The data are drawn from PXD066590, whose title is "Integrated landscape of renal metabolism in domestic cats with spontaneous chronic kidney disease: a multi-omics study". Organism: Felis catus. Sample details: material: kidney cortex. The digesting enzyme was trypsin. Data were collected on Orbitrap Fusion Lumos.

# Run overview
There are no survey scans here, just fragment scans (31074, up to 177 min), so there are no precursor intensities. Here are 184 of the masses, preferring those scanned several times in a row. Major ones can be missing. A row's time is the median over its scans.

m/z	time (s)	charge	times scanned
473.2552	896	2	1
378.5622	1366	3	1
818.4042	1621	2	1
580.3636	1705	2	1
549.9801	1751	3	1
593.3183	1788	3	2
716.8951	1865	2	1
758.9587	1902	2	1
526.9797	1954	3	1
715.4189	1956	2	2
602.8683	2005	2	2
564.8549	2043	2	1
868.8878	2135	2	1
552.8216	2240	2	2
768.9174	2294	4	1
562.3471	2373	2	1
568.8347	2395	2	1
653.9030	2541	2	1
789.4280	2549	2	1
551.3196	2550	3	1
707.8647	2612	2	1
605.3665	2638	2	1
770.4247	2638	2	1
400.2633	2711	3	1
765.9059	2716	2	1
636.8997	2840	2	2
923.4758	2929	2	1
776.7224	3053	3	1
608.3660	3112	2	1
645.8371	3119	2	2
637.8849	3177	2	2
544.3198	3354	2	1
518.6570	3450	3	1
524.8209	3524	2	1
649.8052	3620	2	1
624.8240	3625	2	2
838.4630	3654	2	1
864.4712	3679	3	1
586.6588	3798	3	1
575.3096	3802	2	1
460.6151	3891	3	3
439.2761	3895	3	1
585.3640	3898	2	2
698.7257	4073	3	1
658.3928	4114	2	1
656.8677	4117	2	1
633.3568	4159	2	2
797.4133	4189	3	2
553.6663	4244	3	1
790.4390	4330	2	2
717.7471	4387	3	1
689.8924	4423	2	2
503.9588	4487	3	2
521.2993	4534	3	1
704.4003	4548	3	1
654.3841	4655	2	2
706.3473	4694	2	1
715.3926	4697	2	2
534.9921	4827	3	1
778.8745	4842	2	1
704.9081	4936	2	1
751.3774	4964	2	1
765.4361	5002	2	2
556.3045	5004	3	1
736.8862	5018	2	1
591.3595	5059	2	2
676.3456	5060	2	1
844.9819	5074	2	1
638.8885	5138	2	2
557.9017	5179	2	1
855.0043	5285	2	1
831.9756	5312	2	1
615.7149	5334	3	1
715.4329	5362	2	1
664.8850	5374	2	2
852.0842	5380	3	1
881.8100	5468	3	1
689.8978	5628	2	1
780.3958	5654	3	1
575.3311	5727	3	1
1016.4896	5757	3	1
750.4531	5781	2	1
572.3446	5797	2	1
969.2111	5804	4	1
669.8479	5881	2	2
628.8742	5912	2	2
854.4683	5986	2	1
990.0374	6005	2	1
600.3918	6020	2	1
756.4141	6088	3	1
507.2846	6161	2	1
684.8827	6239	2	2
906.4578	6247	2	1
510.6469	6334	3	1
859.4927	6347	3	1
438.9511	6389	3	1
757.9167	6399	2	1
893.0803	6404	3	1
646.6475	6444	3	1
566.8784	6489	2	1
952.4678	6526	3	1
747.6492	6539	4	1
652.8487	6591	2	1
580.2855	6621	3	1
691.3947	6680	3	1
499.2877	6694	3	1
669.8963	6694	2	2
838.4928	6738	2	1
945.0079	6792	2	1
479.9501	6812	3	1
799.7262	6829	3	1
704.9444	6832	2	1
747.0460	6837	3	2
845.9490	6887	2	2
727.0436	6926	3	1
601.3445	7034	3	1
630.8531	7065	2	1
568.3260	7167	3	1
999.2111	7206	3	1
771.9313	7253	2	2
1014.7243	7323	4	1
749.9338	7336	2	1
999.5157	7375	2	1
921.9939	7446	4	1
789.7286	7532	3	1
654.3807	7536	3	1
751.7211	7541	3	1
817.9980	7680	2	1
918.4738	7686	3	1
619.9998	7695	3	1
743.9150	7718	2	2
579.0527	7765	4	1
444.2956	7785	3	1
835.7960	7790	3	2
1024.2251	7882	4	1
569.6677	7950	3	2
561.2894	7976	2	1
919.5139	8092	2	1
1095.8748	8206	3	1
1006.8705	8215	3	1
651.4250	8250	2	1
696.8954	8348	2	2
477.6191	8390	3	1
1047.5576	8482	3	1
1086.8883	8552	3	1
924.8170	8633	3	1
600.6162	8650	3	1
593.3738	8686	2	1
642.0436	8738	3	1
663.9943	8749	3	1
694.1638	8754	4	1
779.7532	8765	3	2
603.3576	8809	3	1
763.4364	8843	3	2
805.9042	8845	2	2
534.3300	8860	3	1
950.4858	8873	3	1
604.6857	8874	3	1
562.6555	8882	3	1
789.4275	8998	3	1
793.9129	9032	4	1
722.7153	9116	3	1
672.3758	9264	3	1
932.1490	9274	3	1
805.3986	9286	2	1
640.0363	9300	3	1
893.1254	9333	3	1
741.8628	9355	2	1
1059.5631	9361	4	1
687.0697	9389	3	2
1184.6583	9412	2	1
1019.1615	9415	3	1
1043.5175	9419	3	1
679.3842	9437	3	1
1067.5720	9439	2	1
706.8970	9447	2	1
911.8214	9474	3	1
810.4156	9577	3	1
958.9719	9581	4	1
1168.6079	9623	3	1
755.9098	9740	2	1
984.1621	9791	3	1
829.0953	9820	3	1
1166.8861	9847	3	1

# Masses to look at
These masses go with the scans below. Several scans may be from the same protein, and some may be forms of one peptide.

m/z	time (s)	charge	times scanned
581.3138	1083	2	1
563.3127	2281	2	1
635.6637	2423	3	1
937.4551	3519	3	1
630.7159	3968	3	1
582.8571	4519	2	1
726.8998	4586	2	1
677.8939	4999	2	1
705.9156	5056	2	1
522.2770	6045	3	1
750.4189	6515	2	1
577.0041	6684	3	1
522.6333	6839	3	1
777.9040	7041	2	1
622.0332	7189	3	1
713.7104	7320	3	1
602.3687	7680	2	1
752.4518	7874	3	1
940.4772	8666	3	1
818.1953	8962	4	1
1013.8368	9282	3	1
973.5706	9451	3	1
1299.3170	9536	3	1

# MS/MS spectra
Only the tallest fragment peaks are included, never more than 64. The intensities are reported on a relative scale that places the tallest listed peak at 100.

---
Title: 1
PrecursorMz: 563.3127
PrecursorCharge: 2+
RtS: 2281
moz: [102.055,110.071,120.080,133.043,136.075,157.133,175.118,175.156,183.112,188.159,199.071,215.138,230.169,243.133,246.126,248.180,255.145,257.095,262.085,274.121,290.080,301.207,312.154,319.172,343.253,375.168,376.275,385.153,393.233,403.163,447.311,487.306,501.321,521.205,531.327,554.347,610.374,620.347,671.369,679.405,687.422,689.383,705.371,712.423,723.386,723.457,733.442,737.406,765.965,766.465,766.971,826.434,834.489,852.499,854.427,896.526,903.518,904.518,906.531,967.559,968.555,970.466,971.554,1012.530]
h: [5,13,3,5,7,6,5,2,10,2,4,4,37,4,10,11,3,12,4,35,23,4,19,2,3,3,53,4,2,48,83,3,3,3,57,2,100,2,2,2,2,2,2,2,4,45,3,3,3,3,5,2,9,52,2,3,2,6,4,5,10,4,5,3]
Peaks accounted for:
376.275  y1 +K(+229.16)
447.311  y2 +A
610.374  y3 +Y
723.457  y4 +L
852.499  y5 +E
1012.530  y6 +C(+57.02)
274.121  b2 +IC(+57.02)
403.163  b3 +E
834.489  y5-H2O
385.153  b3-H2O
246.126  a2
375.168  a3
215.138  int EL-CO
243.133  int EL
262.085  int C(+57.02)E-CO
290.080  int C(+57.02)E
102.055  E immonium
133.043  C(cam) immonium
136.075  Y immonium
230.169  tag ion
Potential peptides: {"IC(+57.02)ELYAK(+229.16)": "possible", "LC(+57.02)ELYAK(+229.16)": "possible"}

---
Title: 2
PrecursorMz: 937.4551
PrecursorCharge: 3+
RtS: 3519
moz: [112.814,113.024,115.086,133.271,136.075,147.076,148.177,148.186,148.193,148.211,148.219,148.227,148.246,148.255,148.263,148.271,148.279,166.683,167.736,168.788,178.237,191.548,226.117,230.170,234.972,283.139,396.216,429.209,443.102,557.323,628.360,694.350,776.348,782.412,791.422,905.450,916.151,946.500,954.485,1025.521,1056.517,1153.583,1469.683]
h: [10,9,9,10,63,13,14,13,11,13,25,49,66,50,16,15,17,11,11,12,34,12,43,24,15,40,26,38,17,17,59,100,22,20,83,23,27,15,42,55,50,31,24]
Peaks accounted for:
147.076  y1 +Q
429.209  y4 +PQG
694.350  y7 +PPA
1056.517  y10 +PQH
1469.683  y14
557.323  b3 +(+229.16)-QQA
628.360  b4 +A
791.422  b5 +Y
954.485  b6 +Y
1025.521  b7 +A
1153.583  b8 +Q
226.117  int PQ
283.139  int PQG
136.075  Y immonium
230.170  tag ion
Potential peptides: {"(+229.16)-QQAAYYAQTSPQGMPQHPPAPQGQ": "probable"}

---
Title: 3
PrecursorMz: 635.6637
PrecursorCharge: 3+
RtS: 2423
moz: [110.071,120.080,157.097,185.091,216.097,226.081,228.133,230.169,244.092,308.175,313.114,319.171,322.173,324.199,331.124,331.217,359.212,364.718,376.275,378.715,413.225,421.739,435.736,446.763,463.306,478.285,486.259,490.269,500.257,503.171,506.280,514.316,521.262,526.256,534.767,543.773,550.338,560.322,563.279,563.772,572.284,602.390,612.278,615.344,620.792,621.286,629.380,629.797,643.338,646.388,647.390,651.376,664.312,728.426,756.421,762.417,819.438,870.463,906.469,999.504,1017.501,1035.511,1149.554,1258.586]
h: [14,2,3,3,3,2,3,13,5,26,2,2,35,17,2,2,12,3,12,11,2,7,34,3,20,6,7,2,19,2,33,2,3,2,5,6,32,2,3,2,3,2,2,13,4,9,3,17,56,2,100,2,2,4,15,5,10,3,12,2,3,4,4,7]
Peaks accounted for:
376.275  y1 +K(+229.16)
463.306  y2 +S
550.338  y3 +S
647.390  y4 +P
324.199  y4^2
762.417  y5 +D
819.438  y6 +G
906.469  y7 +S
1035.511  y8 +E
1149.554  y9 +N
359.212  b1 +(+229.16)-E
506.280  b2 +F
643.338  b3 +H
322.173  b3^2
756.421  b4 +L
378.715  b4^2
870.463  b5 +N
435.736  b5^2
999.504  b6 +E
500.257  b6^2
543.773  b7^2 +S
572.284  b8^2 +G
1258.586  b9 +D
629.797  b9^2
629.380  y4-H2O
1017.501  y8-H2O
534.767  b7-H2O^2
563.279  b8-H2O^2
563.772  b8-NH3^2
620.792  b9-H2O^2
621.286  b9-NH3^2
331.217  a1
478.285  a2
615.344  a3
728.426  a4
157.097  int PS-CO
185.091  int PS
216.097  int NE-CO
226.081  int NE-H2O
228.133  int LN
244.092  int NE
313.114  int NES-H2O
331.124  int NES
110.071  H immonium
120.080  F immonium
230.169  tag ion
Potential peptides: {"(+229.16)-EFHLNESGDPSSK(+229.16)": "confident"}

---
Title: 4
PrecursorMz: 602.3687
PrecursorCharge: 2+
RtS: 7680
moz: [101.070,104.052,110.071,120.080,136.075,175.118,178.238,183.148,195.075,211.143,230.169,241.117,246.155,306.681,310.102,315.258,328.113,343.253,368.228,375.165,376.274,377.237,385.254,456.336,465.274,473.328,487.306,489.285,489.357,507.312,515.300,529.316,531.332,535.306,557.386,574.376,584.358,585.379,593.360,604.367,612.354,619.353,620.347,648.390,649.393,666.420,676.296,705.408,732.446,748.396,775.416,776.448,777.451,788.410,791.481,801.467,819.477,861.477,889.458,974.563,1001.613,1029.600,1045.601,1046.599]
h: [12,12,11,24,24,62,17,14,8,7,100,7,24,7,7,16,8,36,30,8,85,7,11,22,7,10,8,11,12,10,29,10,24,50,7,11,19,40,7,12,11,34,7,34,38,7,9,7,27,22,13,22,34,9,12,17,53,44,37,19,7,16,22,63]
Peaks accounted for:
175.118  y1 +R
385.254  y3 +PL
619.353  y5 +FS
748.396  y6 +E
861.477  y7 +I
343.253  b1 +(+229.16)-L
456.336  b2 +I
585.379  b3 +E
732.446  b4 +F
819.477  b5 +S
368.228  y3-NH3
801.467  b5-H2O
315.258  a1
557.386  a3
791.481  a5
593.360  prec-H2O^2
120.080  F immonium
230.169  tag ion
Potential peptides: {"(+229.16)-LIEFSPLR": "confident"}

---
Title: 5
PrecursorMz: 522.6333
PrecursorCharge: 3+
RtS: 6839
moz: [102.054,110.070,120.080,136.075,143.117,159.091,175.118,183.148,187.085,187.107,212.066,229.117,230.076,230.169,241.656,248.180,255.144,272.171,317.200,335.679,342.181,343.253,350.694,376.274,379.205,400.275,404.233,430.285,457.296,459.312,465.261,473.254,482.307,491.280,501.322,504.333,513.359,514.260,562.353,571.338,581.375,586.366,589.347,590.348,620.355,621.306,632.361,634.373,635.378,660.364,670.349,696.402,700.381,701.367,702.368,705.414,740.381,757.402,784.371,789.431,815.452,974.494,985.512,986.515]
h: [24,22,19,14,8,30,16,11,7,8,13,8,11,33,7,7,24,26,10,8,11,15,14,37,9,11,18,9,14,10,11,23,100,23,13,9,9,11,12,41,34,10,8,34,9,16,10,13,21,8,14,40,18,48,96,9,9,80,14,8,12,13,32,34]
Peaks accounted for:
175.118  y1 +R
272.171  y2 +P
482.307  y4 +PI
241.656  y4^2
581.375  y5 +V
696.402  y6 +D
343.253  b1 +(+229.16)-I
400.275  b2 +G
457.296  b3 +G
571.338  b4 +N
700.381  b5 +E
757.402  b6 +G
985.512  b8 +ID
255.144  y2-NH3
740.381  b6-NH3
102.054  E immonium
230.169  tag ion
986.515  b8 M+1
Potential peptides: {"(+229.16)-IGGNEGIDVPIPR": "confident"}

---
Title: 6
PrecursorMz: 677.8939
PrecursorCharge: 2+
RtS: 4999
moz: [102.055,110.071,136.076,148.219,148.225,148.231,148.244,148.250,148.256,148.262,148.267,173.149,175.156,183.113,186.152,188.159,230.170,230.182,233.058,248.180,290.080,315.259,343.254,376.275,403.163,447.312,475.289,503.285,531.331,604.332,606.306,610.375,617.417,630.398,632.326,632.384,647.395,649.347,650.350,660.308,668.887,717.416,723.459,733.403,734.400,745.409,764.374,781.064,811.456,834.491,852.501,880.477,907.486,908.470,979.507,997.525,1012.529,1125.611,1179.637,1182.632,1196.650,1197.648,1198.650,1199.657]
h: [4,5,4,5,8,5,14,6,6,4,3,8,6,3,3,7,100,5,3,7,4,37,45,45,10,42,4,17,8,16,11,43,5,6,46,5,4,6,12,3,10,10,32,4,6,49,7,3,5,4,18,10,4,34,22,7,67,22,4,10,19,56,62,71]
Peaks accounted for:
376.275  y1 +K(+229.16)
447.312  y2 +A
610.375  y3 +Y
723.459  y4 +L
852.501  y5 +E
1012.529  y6 +C(+57.02)
343.254  b1 +(+229.16)-I
503.285  b2 +C(+57.02)
632.326  b3 +E
745.409  b4 +L
908.470  b5 +Y
979.507  b6 +A
834.491  y5-H2O
315.259  a1
475.289  a2
604.332  a3
717.416  a4
880.477  a5
668.887  prec-H2O^2
290.080  int C(+57.02)E
403.163  int C(+57.02)EL
102.055  E immonium
136.076  Y immonium
230.170  tag ion
Potential peptides: {"(+229.16)-IC(+57.02)ELYAK(+229.16)": "possible", "(+229.16)-LC(+57.02)ELYAK(+229.16)": "possible"}

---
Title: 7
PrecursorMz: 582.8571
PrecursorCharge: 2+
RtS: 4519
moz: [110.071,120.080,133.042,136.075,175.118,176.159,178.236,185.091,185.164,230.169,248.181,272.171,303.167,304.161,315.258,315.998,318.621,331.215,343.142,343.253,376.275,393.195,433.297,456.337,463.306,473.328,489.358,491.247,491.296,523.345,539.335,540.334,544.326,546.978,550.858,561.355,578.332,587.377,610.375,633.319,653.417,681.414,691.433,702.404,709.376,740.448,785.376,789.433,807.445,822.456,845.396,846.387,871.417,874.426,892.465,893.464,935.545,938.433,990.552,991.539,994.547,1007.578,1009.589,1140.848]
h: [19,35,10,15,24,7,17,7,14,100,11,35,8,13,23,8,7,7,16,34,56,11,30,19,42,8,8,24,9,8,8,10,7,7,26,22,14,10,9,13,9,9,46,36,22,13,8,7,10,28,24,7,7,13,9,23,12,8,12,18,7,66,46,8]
Peaks accounted for: no assignments
Potential peptides: not identified

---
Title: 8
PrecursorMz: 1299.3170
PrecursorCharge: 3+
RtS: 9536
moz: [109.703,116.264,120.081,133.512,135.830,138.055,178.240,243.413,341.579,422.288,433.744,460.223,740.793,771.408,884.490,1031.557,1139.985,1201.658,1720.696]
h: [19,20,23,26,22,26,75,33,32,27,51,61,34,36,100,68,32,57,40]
Peaks accounted for:
460.223  b2 +(+229.16)-DD
771.408  b5 +PIT
884.490  b6 +L
1031.557  b7 +F
1201.658  b9 +VA
120.081  F immonium
Potential peptides: {"(+229.16)-DDPITLFVALSPQGTAQGELFLDDGHTFNYQTR": "possible"}

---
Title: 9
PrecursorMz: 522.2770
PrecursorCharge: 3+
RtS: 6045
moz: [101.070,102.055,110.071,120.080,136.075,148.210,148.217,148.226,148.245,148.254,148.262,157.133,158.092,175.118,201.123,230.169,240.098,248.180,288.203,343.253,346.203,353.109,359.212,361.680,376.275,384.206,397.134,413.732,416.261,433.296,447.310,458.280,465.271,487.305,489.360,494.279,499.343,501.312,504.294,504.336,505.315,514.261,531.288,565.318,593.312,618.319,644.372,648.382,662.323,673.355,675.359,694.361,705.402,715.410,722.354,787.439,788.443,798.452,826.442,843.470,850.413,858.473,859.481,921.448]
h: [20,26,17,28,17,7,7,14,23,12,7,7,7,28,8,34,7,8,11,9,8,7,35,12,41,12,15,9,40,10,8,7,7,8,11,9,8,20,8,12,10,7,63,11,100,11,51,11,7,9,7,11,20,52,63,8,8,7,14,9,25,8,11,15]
Peaks accounted for:
175.118  y1 +R
288.203  y2 +L
416.261  y3 +Q
531.288  y4 +D
644.372  y5 +L
715.410  y6 +A
843.470  y7 +Q
359.212  b1 +(+229.16)-E
593.312  b3 +YA
722.354  b4 +E
850.413  b5 +Q
921.448  b6 +A
158.092  y1-NH3
514.261  y4-NH3
826.442  y7-NH3
494.279  a2
565.318  a3
694.361  a4
101.070  Q immonium
102.055  E immonium
136.075  Y immonium
230.169  tag ion
Potential peptides: {"(+229.16)-EYAEQALDQLR": "confident"}

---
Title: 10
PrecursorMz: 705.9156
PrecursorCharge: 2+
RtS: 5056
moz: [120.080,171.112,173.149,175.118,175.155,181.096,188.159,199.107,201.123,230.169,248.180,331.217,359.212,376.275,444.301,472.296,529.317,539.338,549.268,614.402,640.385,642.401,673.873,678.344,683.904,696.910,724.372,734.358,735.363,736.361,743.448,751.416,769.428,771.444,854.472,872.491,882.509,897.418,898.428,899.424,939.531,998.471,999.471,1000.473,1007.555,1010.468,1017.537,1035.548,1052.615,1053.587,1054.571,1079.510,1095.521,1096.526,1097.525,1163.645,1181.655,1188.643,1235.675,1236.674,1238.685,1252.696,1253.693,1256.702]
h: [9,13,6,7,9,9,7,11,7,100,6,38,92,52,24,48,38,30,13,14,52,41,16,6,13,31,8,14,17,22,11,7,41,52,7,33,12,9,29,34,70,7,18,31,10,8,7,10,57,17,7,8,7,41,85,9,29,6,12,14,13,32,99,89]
Peaks accounted for:
376.275  y1 +K(+229.16)
539.338  y2 +Y
640.385  y3 +T
769.428  y4 +E
882.509  y5 +L
939.531  y6 +G
1052.615  y7 +L
359.212  b1 +(+229.16)-E
472.296  b2 +L
529.317  b3 +G
642.401  b4 +L
771.444  b5 +E
872.491  b6 +T
1035.548  b7 +Y
751.416  y4-H2O
854.472  b6-H2O
1017.537  b7-H2O
331.217  a1
444.301  a2
614.402  a4
743.448  a5
1007.555  a7
696.910  prec-H2O^2
171.112  int LG
230.169  tag ion
Potential peptides: {"(+229.16)-ELGLETYK(+229.16)": "confident"}

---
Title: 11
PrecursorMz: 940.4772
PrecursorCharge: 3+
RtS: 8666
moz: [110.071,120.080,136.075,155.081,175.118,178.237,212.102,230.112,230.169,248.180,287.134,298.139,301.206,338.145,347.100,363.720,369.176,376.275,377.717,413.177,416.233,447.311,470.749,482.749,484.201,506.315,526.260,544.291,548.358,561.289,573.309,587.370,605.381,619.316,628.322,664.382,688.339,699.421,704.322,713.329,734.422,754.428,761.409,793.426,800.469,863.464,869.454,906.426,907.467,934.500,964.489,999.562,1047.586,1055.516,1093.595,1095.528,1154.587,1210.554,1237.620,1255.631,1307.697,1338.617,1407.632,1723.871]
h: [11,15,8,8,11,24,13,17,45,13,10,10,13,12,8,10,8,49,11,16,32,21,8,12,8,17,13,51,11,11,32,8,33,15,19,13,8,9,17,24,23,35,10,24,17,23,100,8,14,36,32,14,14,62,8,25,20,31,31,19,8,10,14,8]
Peaks accounted for:
376.275  y1 +K(+229.16)
447.311  y2 +A
548.358  y3 +T
605.381  y4 +G
734.422  y5 +E
863.464  y6 +E
934.500  y7 +A
1047.586  y8 +L
506.315  b2 +(+229.16)-YI
664.382  b4 +GT
793.426  b5 +E
907.467  b7 +GG
964.489  b8 +G
1095.528  b9 +M
1210.554  b10 +D
1338.617  b11 +Q
587.370  y4-H2O
1407.632  b12-H2O
212.102  int GTA-H2O
230.112  int GTA
120.080  F immonium
136.075  Y immonium
230.169  tag ion
Potential peptides: {"(+229.16)-YIGTEGGGMDQSISFLAEEGTAK(+229.16)": "confident"}

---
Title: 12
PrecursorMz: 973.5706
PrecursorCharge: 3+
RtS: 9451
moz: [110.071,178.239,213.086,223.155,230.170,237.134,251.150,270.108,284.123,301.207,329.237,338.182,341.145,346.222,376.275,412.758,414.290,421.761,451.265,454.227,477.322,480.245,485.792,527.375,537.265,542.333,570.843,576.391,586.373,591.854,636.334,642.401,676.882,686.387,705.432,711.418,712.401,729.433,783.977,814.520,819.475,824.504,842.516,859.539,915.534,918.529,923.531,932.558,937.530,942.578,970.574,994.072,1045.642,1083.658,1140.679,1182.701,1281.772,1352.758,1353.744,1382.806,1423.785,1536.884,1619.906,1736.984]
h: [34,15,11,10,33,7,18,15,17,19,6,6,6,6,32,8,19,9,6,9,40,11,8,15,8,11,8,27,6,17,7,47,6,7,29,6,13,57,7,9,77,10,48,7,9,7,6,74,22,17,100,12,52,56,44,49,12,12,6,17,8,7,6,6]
Peaks accounted for:
376.275  y1 +K(+229.16)
477.322  y2 +T
576.391  y3 +V
705.432  y4 +E
819.475  y5 +N
932.558  y6 +I
1045.642  y7 +L
1182.701  y8 +H
591.854  y8^2
1281.772  y9 +V
1382.806  y10 +T
783.977  y12^2 +AL
918.529  y15^2 +GPD
301.207  b1 +(+229.16)-A
414.290  b2 +L
527.375  b3 +L
642.401  b4 +D
729.433  b5 +S
842.516  b6 +L
970.574  b7 +Q
1083.658  b8 +L
1140.679  b9 +G
1352.758  b11 +PD
1423.785  b12 +A
1536.884  b13 +L
1736.984  b15 +TV
937.530  b16^2 +H
994.072  b17^2 +L
915.534  y6-NH3
711.418  b5-H2O
824.504  b6-H2O
1619.906  b14-H2O
814.520  a6
942.578  a7
213.086  int PD
223.155  int HL-CO
237.134  int VH
251.150  int HL
270.108  int GPD
284.123  int PDA
338.182  int TVH
341.145  int GPDA
451.265  int LTVH
110.071  H immonium
230.170  tag ion
Potential peptides: {"(+229.16)-ALLDSLQLGPDALTVHLINEVTK(+229.16)": "confident"}

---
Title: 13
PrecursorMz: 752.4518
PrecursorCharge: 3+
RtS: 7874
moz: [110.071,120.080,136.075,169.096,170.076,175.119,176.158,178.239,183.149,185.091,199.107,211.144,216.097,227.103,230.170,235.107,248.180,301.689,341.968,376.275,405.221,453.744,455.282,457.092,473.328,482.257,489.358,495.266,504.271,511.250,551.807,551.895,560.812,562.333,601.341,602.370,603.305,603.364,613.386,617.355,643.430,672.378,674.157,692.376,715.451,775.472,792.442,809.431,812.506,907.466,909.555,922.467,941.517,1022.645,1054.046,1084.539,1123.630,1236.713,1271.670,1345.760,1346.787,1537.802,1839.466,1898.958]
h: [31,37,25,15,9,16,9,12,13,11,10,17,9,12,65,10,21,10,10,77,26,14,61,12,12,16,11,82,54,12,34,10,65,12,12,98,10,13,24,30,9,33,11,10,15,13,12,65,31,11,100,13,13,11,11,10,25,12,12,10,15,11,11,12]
Peaks accounted for:
376.275  y1 +K(+229.16)
602.370  y3 +PE
301.689  y3^2
715.451  y4 +L
812.506  y5 +P
909.555  y6 +P
455.282  y6^2
1022.645  y7 +I
601.341  b3 +(+229.16)-LEE
672.378  b4 +A
809.431  b5 +H
405.221  b5^2
453.744  b6^2 +P
504.271  b7^2 +T
560.812  b8^2 +L
617.355  b9^2 +I
1346.787  b10 +I
495.266  b7-H2O^2
551.807  b8-H2O^2
183.149  int IP-CO
199.107  int PT
211.144  int IP
227.103  int PE
110.071  H immonium
230.170  tag ion
Potential peptides: {"(+229.16)-LEEAHPTLIIPPLPEK(+229.16)": "confident"}

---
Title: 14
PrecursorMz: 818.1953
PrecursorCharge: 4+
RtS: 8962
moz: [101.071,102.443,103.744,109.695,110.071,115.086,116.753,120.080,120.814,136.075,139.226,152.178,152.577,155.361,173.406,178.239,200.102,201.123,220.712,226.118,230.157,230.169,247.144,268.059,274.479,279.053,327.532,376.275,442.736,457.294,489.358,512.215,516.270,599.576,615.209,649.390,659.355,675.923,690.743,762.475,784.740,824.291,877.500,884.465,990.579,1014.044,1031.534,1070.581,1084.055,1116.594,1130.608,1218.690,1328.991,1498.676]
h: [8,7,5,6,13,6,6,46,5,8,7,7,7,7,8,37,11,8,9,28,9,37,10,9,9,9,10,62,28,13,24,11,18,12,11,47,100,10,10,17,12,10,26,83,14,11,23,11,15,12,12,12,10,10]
Peaks accounted for:
376.275  y1 +K(+229.16)
489.358  y2 +L
649.390  y3 +C(+57.02)
762.475  y4 +I
877.500  y5 +D
990.579  y6 +L
1218.690  y8 +DL
1014.044  y16^2
1070.581  y17^2 +L
457.294  b2 +(+229.16)-LN
659.355  b4 +SD
884.465  b6 +PQ
1031.534  b7 +F
1130.608  b8 +V
1084.055  b18^2
200.102  int AQ
226.118  int PQ
247.144  int FV
101.071  Q immonium
110.071  H immonium
120.080  F immonium
230.169  tag ion
Potential peptides: {"(+229.16)-LNSDPQFVLAQNVGTTHDLLDIC(+57.02)LK(+229.16)": "confident"}

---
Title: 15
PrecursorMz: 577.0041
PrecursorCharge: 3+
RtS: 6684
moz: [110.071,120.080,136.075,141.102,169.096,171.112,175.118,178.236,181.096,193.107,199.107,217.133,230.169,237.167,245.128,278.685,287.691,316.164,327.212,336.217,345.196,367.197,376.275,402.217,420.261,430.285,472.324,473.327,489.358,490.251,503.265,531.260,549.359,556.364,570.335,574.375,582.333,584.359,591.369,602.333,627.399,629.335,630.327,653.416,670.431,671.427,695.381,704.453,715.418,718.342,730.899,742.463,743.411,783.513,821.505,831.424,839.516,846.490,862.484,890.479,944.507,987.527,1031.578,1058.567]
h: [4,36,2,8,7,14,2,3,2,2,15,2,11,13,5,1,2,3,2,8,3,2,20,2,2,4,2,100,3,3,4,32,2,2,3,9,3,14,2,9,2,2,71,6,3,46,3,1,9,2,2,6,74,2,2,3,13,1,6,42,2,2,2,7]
Peaks accounted for:
376.275  y1 +K(+229.16)
473.327  y2 +P
237.167  y2^2
574.375  y3 +T
287.691  y3^2
671.427  y4 +P
336.217  y4^2
742.463  y5 +A
839.516  y6 +P
420.261  y6^2
345.196  b1 +(+229.16)-D
402.217  b2 +G
531.260  b3 +E
630.327  b4 +V
743.411  b5 +I
890.479  b6 +F
987.527  b7 +P
1058.567  b8 +A
556.364  y3-H2O
278.685  y3-H2O^2
653.416  y4-H2O
327.212  y4-H2O^2
821.505  y6-H2O
503.265  a3
602.333  a4
715.418  a5
862.484  a6
141.102  int PA-CO
169.096  int PA
171.112  int PT-CO
181.096  int PT-H2O
199.107  int PT
217.133  int FP-CO
245.128  int FP
316.164  int FPA
367.197  int PAPT
120.080  F immonium
230.169  tag ion
Potential peptides: {"(+229.16)-DGEVIFPAPTPK(+229.16)": "confident"}

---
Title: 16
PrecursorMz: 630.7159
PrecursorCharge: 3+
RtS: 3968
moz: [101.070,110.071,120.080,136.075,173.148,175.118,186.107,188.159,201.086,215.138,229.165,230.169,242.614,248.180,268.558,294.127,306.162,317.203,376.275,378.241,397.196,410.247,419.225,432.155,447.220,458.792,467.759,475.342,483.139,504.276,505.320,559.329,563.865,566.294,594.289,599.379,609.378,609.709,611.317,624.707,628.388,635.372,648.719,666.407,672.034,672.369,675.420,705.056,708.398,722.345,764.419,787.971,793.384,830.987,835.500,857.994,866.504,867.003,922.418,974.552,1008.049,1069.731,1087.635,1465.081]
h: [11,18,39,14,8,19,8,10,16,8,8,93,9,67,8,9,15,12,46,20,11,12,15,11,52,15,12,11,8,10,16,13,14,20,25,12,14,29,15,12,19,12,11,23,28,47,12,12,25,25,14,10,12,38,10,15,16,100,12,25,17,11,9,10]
Peaks accounted for:
376.275  y1 +K(+229.16)
475.342  y2 +V
635.372  y3 +C(+57.02)
764.419  y4 +E
974.552  y6 +PL
666.407  y7^2 +K(+229.16)
317.203  b1 +(+229.16)-S
559.329  b3 +LE
458.792  b4^2 +K(+229.16)
563.865  b6^2 +PL
628.388  b7^2 +E
708.398  b8^2 +C(+57.02)
624.707  prec-H2O^3
230.169  tag ion
Potential peptides: {"(+229.16)-SLEK(+229.16)PLEC(+57.02)VK(+229.16)": "confident"}

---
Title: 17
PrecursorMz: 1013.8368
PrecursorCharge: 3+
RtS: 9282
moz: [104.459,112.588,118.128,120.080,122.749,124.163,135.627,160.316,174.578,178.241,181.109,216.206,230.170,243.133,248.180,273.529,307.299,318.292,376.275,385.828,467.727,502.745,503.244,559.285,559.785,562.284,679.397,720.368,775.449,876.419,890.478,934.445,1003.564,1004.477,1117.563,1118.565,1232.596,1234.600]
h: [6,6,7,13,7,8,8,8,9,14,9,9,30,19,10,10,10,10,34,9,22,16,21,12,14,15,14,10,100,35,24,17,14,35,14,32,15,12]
Peaks accounted for:
376.275  y1 +K(+229.16)
775.449  y5
890.478  y6 +D
1003.564  y7 +I
562.284  b3 +(+229.16)-MSN
876.419  b5 +WQ
1004.477  b7 +GA
1117.563  b8 +I
1232.596  b9 +D
243.133  int LE
230.170  tag ion
1118.565  b8 M+1
Potential peptides: {"(+229.16)-MSNWQGAIDSC(+57.02)LEALEIDPSNTK(+229.16) via the M+2 peak": "probable"}

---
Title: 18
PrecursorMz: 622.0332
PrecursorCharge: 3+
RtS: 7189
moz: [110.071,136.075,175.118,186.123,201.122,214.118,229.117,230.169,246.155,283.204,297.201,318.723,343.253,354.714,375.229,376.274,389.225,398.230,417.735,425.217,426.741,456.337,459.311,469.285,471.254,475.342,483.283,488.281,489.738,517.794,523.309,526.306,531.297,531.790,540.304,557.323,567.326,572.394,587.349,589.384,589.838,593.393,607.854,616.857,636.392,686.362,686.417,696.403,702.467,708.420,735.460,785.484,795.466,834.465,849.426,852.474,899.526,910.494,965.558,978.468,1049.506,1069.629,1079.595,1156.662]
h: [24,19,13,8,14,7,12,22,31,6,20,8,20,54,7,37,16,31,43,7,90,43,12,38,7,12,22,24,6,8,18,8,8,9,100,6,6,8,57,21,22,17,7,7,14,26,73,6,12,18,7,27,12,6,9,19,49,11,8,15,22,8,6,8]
Peaks accounted for:
175.118  y1 +R
246.155  y2 +A
488.281  y4 +LE
587.349  y5 +V
686.417  y6 +V
785.484  y7 +V
899.526  y8 +N
1069.629  y10 +GL
1156.662  y11 +S
343.253  b1 +(+229.16)-L
456.337  b2 +L
593.393  b3 +H
297.201  b3^2
708.420  b4 +D
354.714  b4^2
398.230  b5^2 +S
852.474  b6 +G
426.741  b6^2
965.558  b7 +L
483.283  b7^2
1079.595  b8 +N
540.304  b8^2
589.838  b9^2 +V
471.254  y4-NH3
389.225  b5-H2O^2
834.465  b6-H2O
417.735  b6-H2O^2
531.297  b8-H2O^2
531.790  b8-NH3^2
186.123  int NV-CO
214.118  int NV
110.071  H immonium
230.169  tag ion
Potential peptides: {"(+229.16)-LLHDSGLNVVVLEAR": "confident"}

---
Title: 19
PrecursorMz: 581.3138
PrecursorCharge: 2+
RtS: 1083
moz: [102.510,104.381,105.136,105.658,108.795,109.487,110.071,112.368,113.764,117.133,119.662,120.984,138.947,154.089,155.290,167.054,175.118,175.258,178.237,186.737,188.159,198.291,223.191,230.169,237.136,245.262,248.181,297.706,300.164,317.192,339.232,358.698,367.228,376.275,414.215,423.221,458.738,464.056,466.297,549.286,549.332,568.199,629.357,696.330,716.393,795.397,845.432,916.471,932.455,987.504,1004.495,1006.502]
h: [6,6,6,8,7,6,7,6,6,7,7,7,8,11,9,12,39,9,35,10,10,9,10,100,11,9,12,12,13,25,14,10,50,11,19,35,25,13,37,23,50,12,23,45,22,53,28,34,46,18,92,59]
Peaks accounted for:
175.118  y1 +R
317.192  y3 +AA
696.330  y6 +YSE
795.397  y7 +V
367.228  b1 +(+229.16)-H
466.297  b2 +V
629.357  b3 +Y
716.393  b4 +S
358.698  b4^2
845.432  b5 +E
423.221  b5^2
916.471  b6 +A
458.738  b6^2
987.504  b7 +A
300.164  y3-NH3
414.215  b5-H2O^2
339.232  a1
110.071  H immonium
230.169  tag ion
Potential peptides: {"(+229.16)-HVYSEAAR": "confident"}

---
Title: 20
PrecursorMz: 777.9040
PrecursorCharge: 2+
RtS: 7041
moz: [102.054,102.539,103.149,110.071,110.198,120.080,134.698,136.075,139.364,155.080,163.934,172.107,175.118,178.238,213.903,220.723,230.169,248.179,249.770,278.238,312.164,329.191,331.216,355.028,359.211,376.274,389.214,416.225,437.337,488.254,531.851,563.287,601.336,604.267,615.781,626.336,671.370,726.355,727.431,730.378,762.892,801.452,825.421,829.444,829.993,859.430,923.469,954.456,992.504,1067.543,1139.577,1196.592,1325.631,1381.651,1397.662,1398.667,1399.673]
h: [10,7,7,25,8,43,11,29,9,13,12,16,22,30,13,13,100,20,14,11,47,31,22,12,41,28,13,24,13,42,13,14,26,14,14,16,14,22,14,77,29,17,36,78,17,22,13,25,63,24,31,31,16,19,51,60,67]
Peaks accounted for:
175.118  y1 +R
329.191  y3 +PG
416.225  y4 +S
563.287  y5 +F
726.355  y6 +Y
825.421  y7 +V
954.456  y8 +E
1067.543  y9 +L
1196.592  y10 +E
359.211  b1 +(+229.16)-E
488.254  b2 +E
601.336  b3 +L
730.378  b4 +E
829.444  b5 +V
992.504  b6 +Y
1139.577  b7 +F
312.164  y3-NH3
331.216  a1
801.452  a5
155.080  int PG
102.054  E immonium
120.080  F immonium
136.075  Y immonium
230.169  tag ion
Potential peptides: {"(+229.16)-EELEVYFSPGR": "confident"}

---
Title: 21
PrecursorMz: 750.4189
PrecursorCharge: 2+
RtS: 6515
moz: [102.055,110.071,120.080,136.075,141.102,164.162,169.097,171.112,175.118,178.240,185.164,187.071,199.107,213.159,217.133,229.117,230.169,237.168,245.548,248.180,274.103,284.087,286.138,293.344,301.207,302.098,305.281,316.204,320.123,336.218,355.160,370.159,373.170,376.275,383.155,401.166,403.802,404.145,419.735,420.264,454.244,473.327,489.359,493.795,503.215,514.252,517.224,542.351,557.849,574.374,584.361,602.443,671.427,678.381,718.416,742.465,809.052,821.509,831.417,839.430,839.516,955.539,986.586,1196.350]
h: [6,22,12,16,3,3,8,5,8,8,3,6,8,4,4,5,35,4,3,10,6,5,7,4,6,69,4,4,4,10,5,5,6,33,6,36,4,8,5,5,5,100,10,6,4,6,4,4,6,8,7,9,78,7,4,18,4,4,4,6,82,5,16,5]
Against scan 15, the neutral mass is about 229.17 Da lighter. The peaks in common include that scan's y1, y2, y3, y4, y5, y6 and y6^2. Shifted by that mass: scan 15's b3 to 302.098, b4 to 401.166, b5 to 514.252.
Peaks accounted for:
376.275  y1 +K(+229.16)
473.327  y2 +P
574.374  y3 +T
671.427  y4 +P
742.465  y5 +A
839.516  y6 +P
420.264  y6^2
986.586  y7 +F
493.795  y7^2
302.098  b3 +DGE
401.166  b4 +V
514.252  b5 +I
821.509  y6-H2O
284.087  b3-H2O
383.155  b4-H2O
274.103  a3
373.170  a4
141.102  int PA-CO
169.097  int PA
171.112  int PT-CO
185.164  int VI-CO
187.071  int GE
199.107  int PT
213.159  int VI
229.117  int EV
286.138  int GEV
102.055  E immonium
120.080  F immonium
230.169  tag ion
Potential peptides: {"DGEVIFPAPTPK(+229.16)": "confident"}

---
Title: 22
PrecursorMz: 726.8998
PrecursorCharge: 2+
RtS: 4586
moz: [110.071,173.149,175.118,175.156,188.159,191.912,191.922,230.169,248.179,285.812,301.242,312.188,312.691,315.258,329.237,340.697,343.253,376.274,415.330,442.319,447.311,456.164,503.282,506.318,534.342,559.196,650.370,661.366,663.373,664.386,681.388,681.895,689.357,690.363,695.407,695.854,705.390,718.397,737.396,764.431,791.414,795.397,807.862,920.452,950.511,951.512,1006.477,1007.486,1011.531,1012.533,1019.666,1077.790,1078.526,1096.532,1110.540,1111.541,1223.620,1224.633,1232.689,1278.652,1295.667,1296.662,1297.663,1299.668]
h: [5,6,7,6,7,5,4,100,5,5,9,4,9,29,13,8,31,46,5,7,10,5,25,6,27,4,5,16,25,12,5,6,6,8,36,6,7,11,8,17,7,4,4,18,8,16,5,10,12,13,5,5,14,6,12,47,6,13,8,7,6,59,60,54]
Peaks accounted for:
376.274  y1 +K(+229.16)
447.311  y2 +A
534.342  y3 +S
764.431  y5 +TE
950.511  y6 +W
1110.540  y7 +C(+57.02)
343.253  b1 +(+229.16)-I
503.282  b2 +C(+57.02)
689.357  b3 +W
1006.477  b6 +TES
315.258  a1
661.366  a3
230.169  tag ion
Potential peptides: {"(+229.16)-IC(+57.02)WTESAK(+229.16)": "confident"}

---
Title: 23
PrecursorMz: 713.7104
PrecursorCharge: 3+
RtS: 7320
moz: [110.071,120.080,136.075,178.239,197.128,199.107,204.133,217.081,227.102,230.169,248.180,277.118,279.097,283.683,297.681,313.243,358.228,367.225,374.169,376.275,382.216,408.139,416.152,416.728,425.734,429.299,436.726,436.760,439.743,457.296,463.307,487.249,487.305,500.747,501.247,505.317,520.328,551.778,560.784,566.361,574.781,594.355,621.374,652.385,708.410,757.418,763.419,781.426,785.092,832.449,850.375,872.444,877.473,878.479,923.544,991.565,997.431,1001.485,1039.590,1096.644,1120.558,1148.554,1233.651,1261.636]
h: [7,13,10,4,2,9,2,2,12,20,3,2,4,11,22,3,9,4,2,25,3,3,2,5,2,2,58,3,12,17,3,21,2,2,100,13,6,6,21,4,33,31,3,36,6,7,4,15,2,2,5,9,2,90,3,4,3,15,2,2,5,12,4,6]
Peaks accounted for:
376.275  y1 +K(+229.16)
505.317  y2 +E
652.385  y3 +F
781.426  y4 +E
878.479  y5 +P
439.743  y5^2
991.565  y6 +I
358.228  b1 +(+229.16)-Q
457.296  b2 +V
594.355  b3 +H
297.681  b3^2
757.418  b4 +Y
872.444  b5 +D
436.726  b5^2
1001.485  b6 +E
501.247  b6^2
1148.554  b7 +F
574.781  b7^2
1261.636  b8 +I
487.305  y2-H2O
763.419  y4-H2O
382.216  y4-H2O^2
429.299  a2
566.361  a3
1120.558  a7
1233.651  a8
199.107  int PE-CO
227.102  int PE
277.118  int EF
279.097  int YD
374.169  int PEF
408.139  int YDE
416.152  int HYD
110.071  H immonium
120.080  F immonium
136.075  Y immonium
230.169  tag ion
Potential peptides: {"(+229.16)-QVHYDEFIPEFEK(+229.16)": "confident"}

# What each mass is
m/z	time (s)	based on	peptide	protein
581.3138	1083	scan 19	(+229.16)-HVYSEAAR	GALK2
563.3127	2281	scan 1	IC(+57.02)ELYAK(+229.16) (I or L uncertain)	MAOB
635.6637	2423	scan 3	(+229.16)-EFHLNESGDPSSK(+229.16)	SET
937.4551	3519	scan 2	(+229.16)-QQAAYYAQTSPQGMPQHPPAPQGQ	FUBP1
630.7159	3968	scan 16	(+229.16)-SLEK(+229.16)PLEC(+57.02)VK(+229.16)	THSD7A
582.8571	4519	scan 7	unassigned	-
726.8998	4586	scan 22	(+229.16)-IC(+57.02)WTESAK(+229.16)	MAOB
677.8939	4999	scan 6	(+229.16)-IC(+57.02)ELYAK(+229.16) (I or L uncertain)	MAOB
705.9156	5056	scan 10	(+229.16)-ELGLETYK(+229.16)	MAOB
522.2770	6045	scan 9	(+229.16)-EYAEQALDQLR	MRPL50
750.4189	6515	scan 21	DGEVIFPAPTPK(+229.16)	NNT
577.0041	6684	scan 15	(+229.16)-DGEVIFPAPTPK(+229.16)	NNT
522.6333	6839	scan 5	(+229.16)-IGGNEGIDVPIPR	FUBP1
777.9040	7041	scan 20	(+229.16)-EELEVYFSPGR	TRIB1
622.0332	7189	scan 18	(+229.16)-LLHDSGLNVVVLEAR	MAOB
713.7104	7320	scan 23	(+229.16)-QVHYDEFIPEFEK(+229.16)	TTLL12
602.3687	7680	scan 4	(+229.16)-LIEFSPLR	GALK2
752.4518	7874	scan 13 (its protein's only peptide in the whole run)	(+229.16)-LEEAHPTLIIPPLPEK(+229.16)	SNX7 (rests on one peptide)
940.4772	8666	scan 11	(+229.16)-YIGTEGGGMDQSISFLAEEGTAK(+229.16)	GALK2
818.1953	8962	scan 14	(+229.16)-LNSDPQFVLAQNVGTTHDLLDIC(+57.02)LK(+229.16)	BLMH
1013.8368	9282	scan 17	(+229.16)-MSNWQGAIDSC(+57.02)LEALEIDPSNTK(+229.16) via the M+2 peak	PPID
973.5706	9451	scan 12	(+229.16)-ALLDSLQLGPDALTVHLINEVTK(+229.16)	GANAB
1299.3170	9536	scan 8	(+229.16)-DDPITLFVALSPQGTAQGELFLDDGHTFNYQTR (uncertain)	GANAB, if the peptide is right

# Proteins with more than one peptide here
- Scans 1, 6, 10, 18 and 22: 4 peptides of Amine oxidase (MAOB, A0ABI7VS46). These scans cover residues 24-38, 76-83, 157-164 and 366-372 of its 522 residues.
- Scans 2 and 5: 2 peptides of K Homology domain-containing protein (FUBP1, A0ABI7XH13). These scans cover residues 292-304 and 641-664 of its 664 residues.
- Scans 4, 11 and 19: 3 peptides of Galactokinase 2 (GALK2, A0ABI7YAA8). These scans cover residues 181-211 and 353-360 of its 477 residues.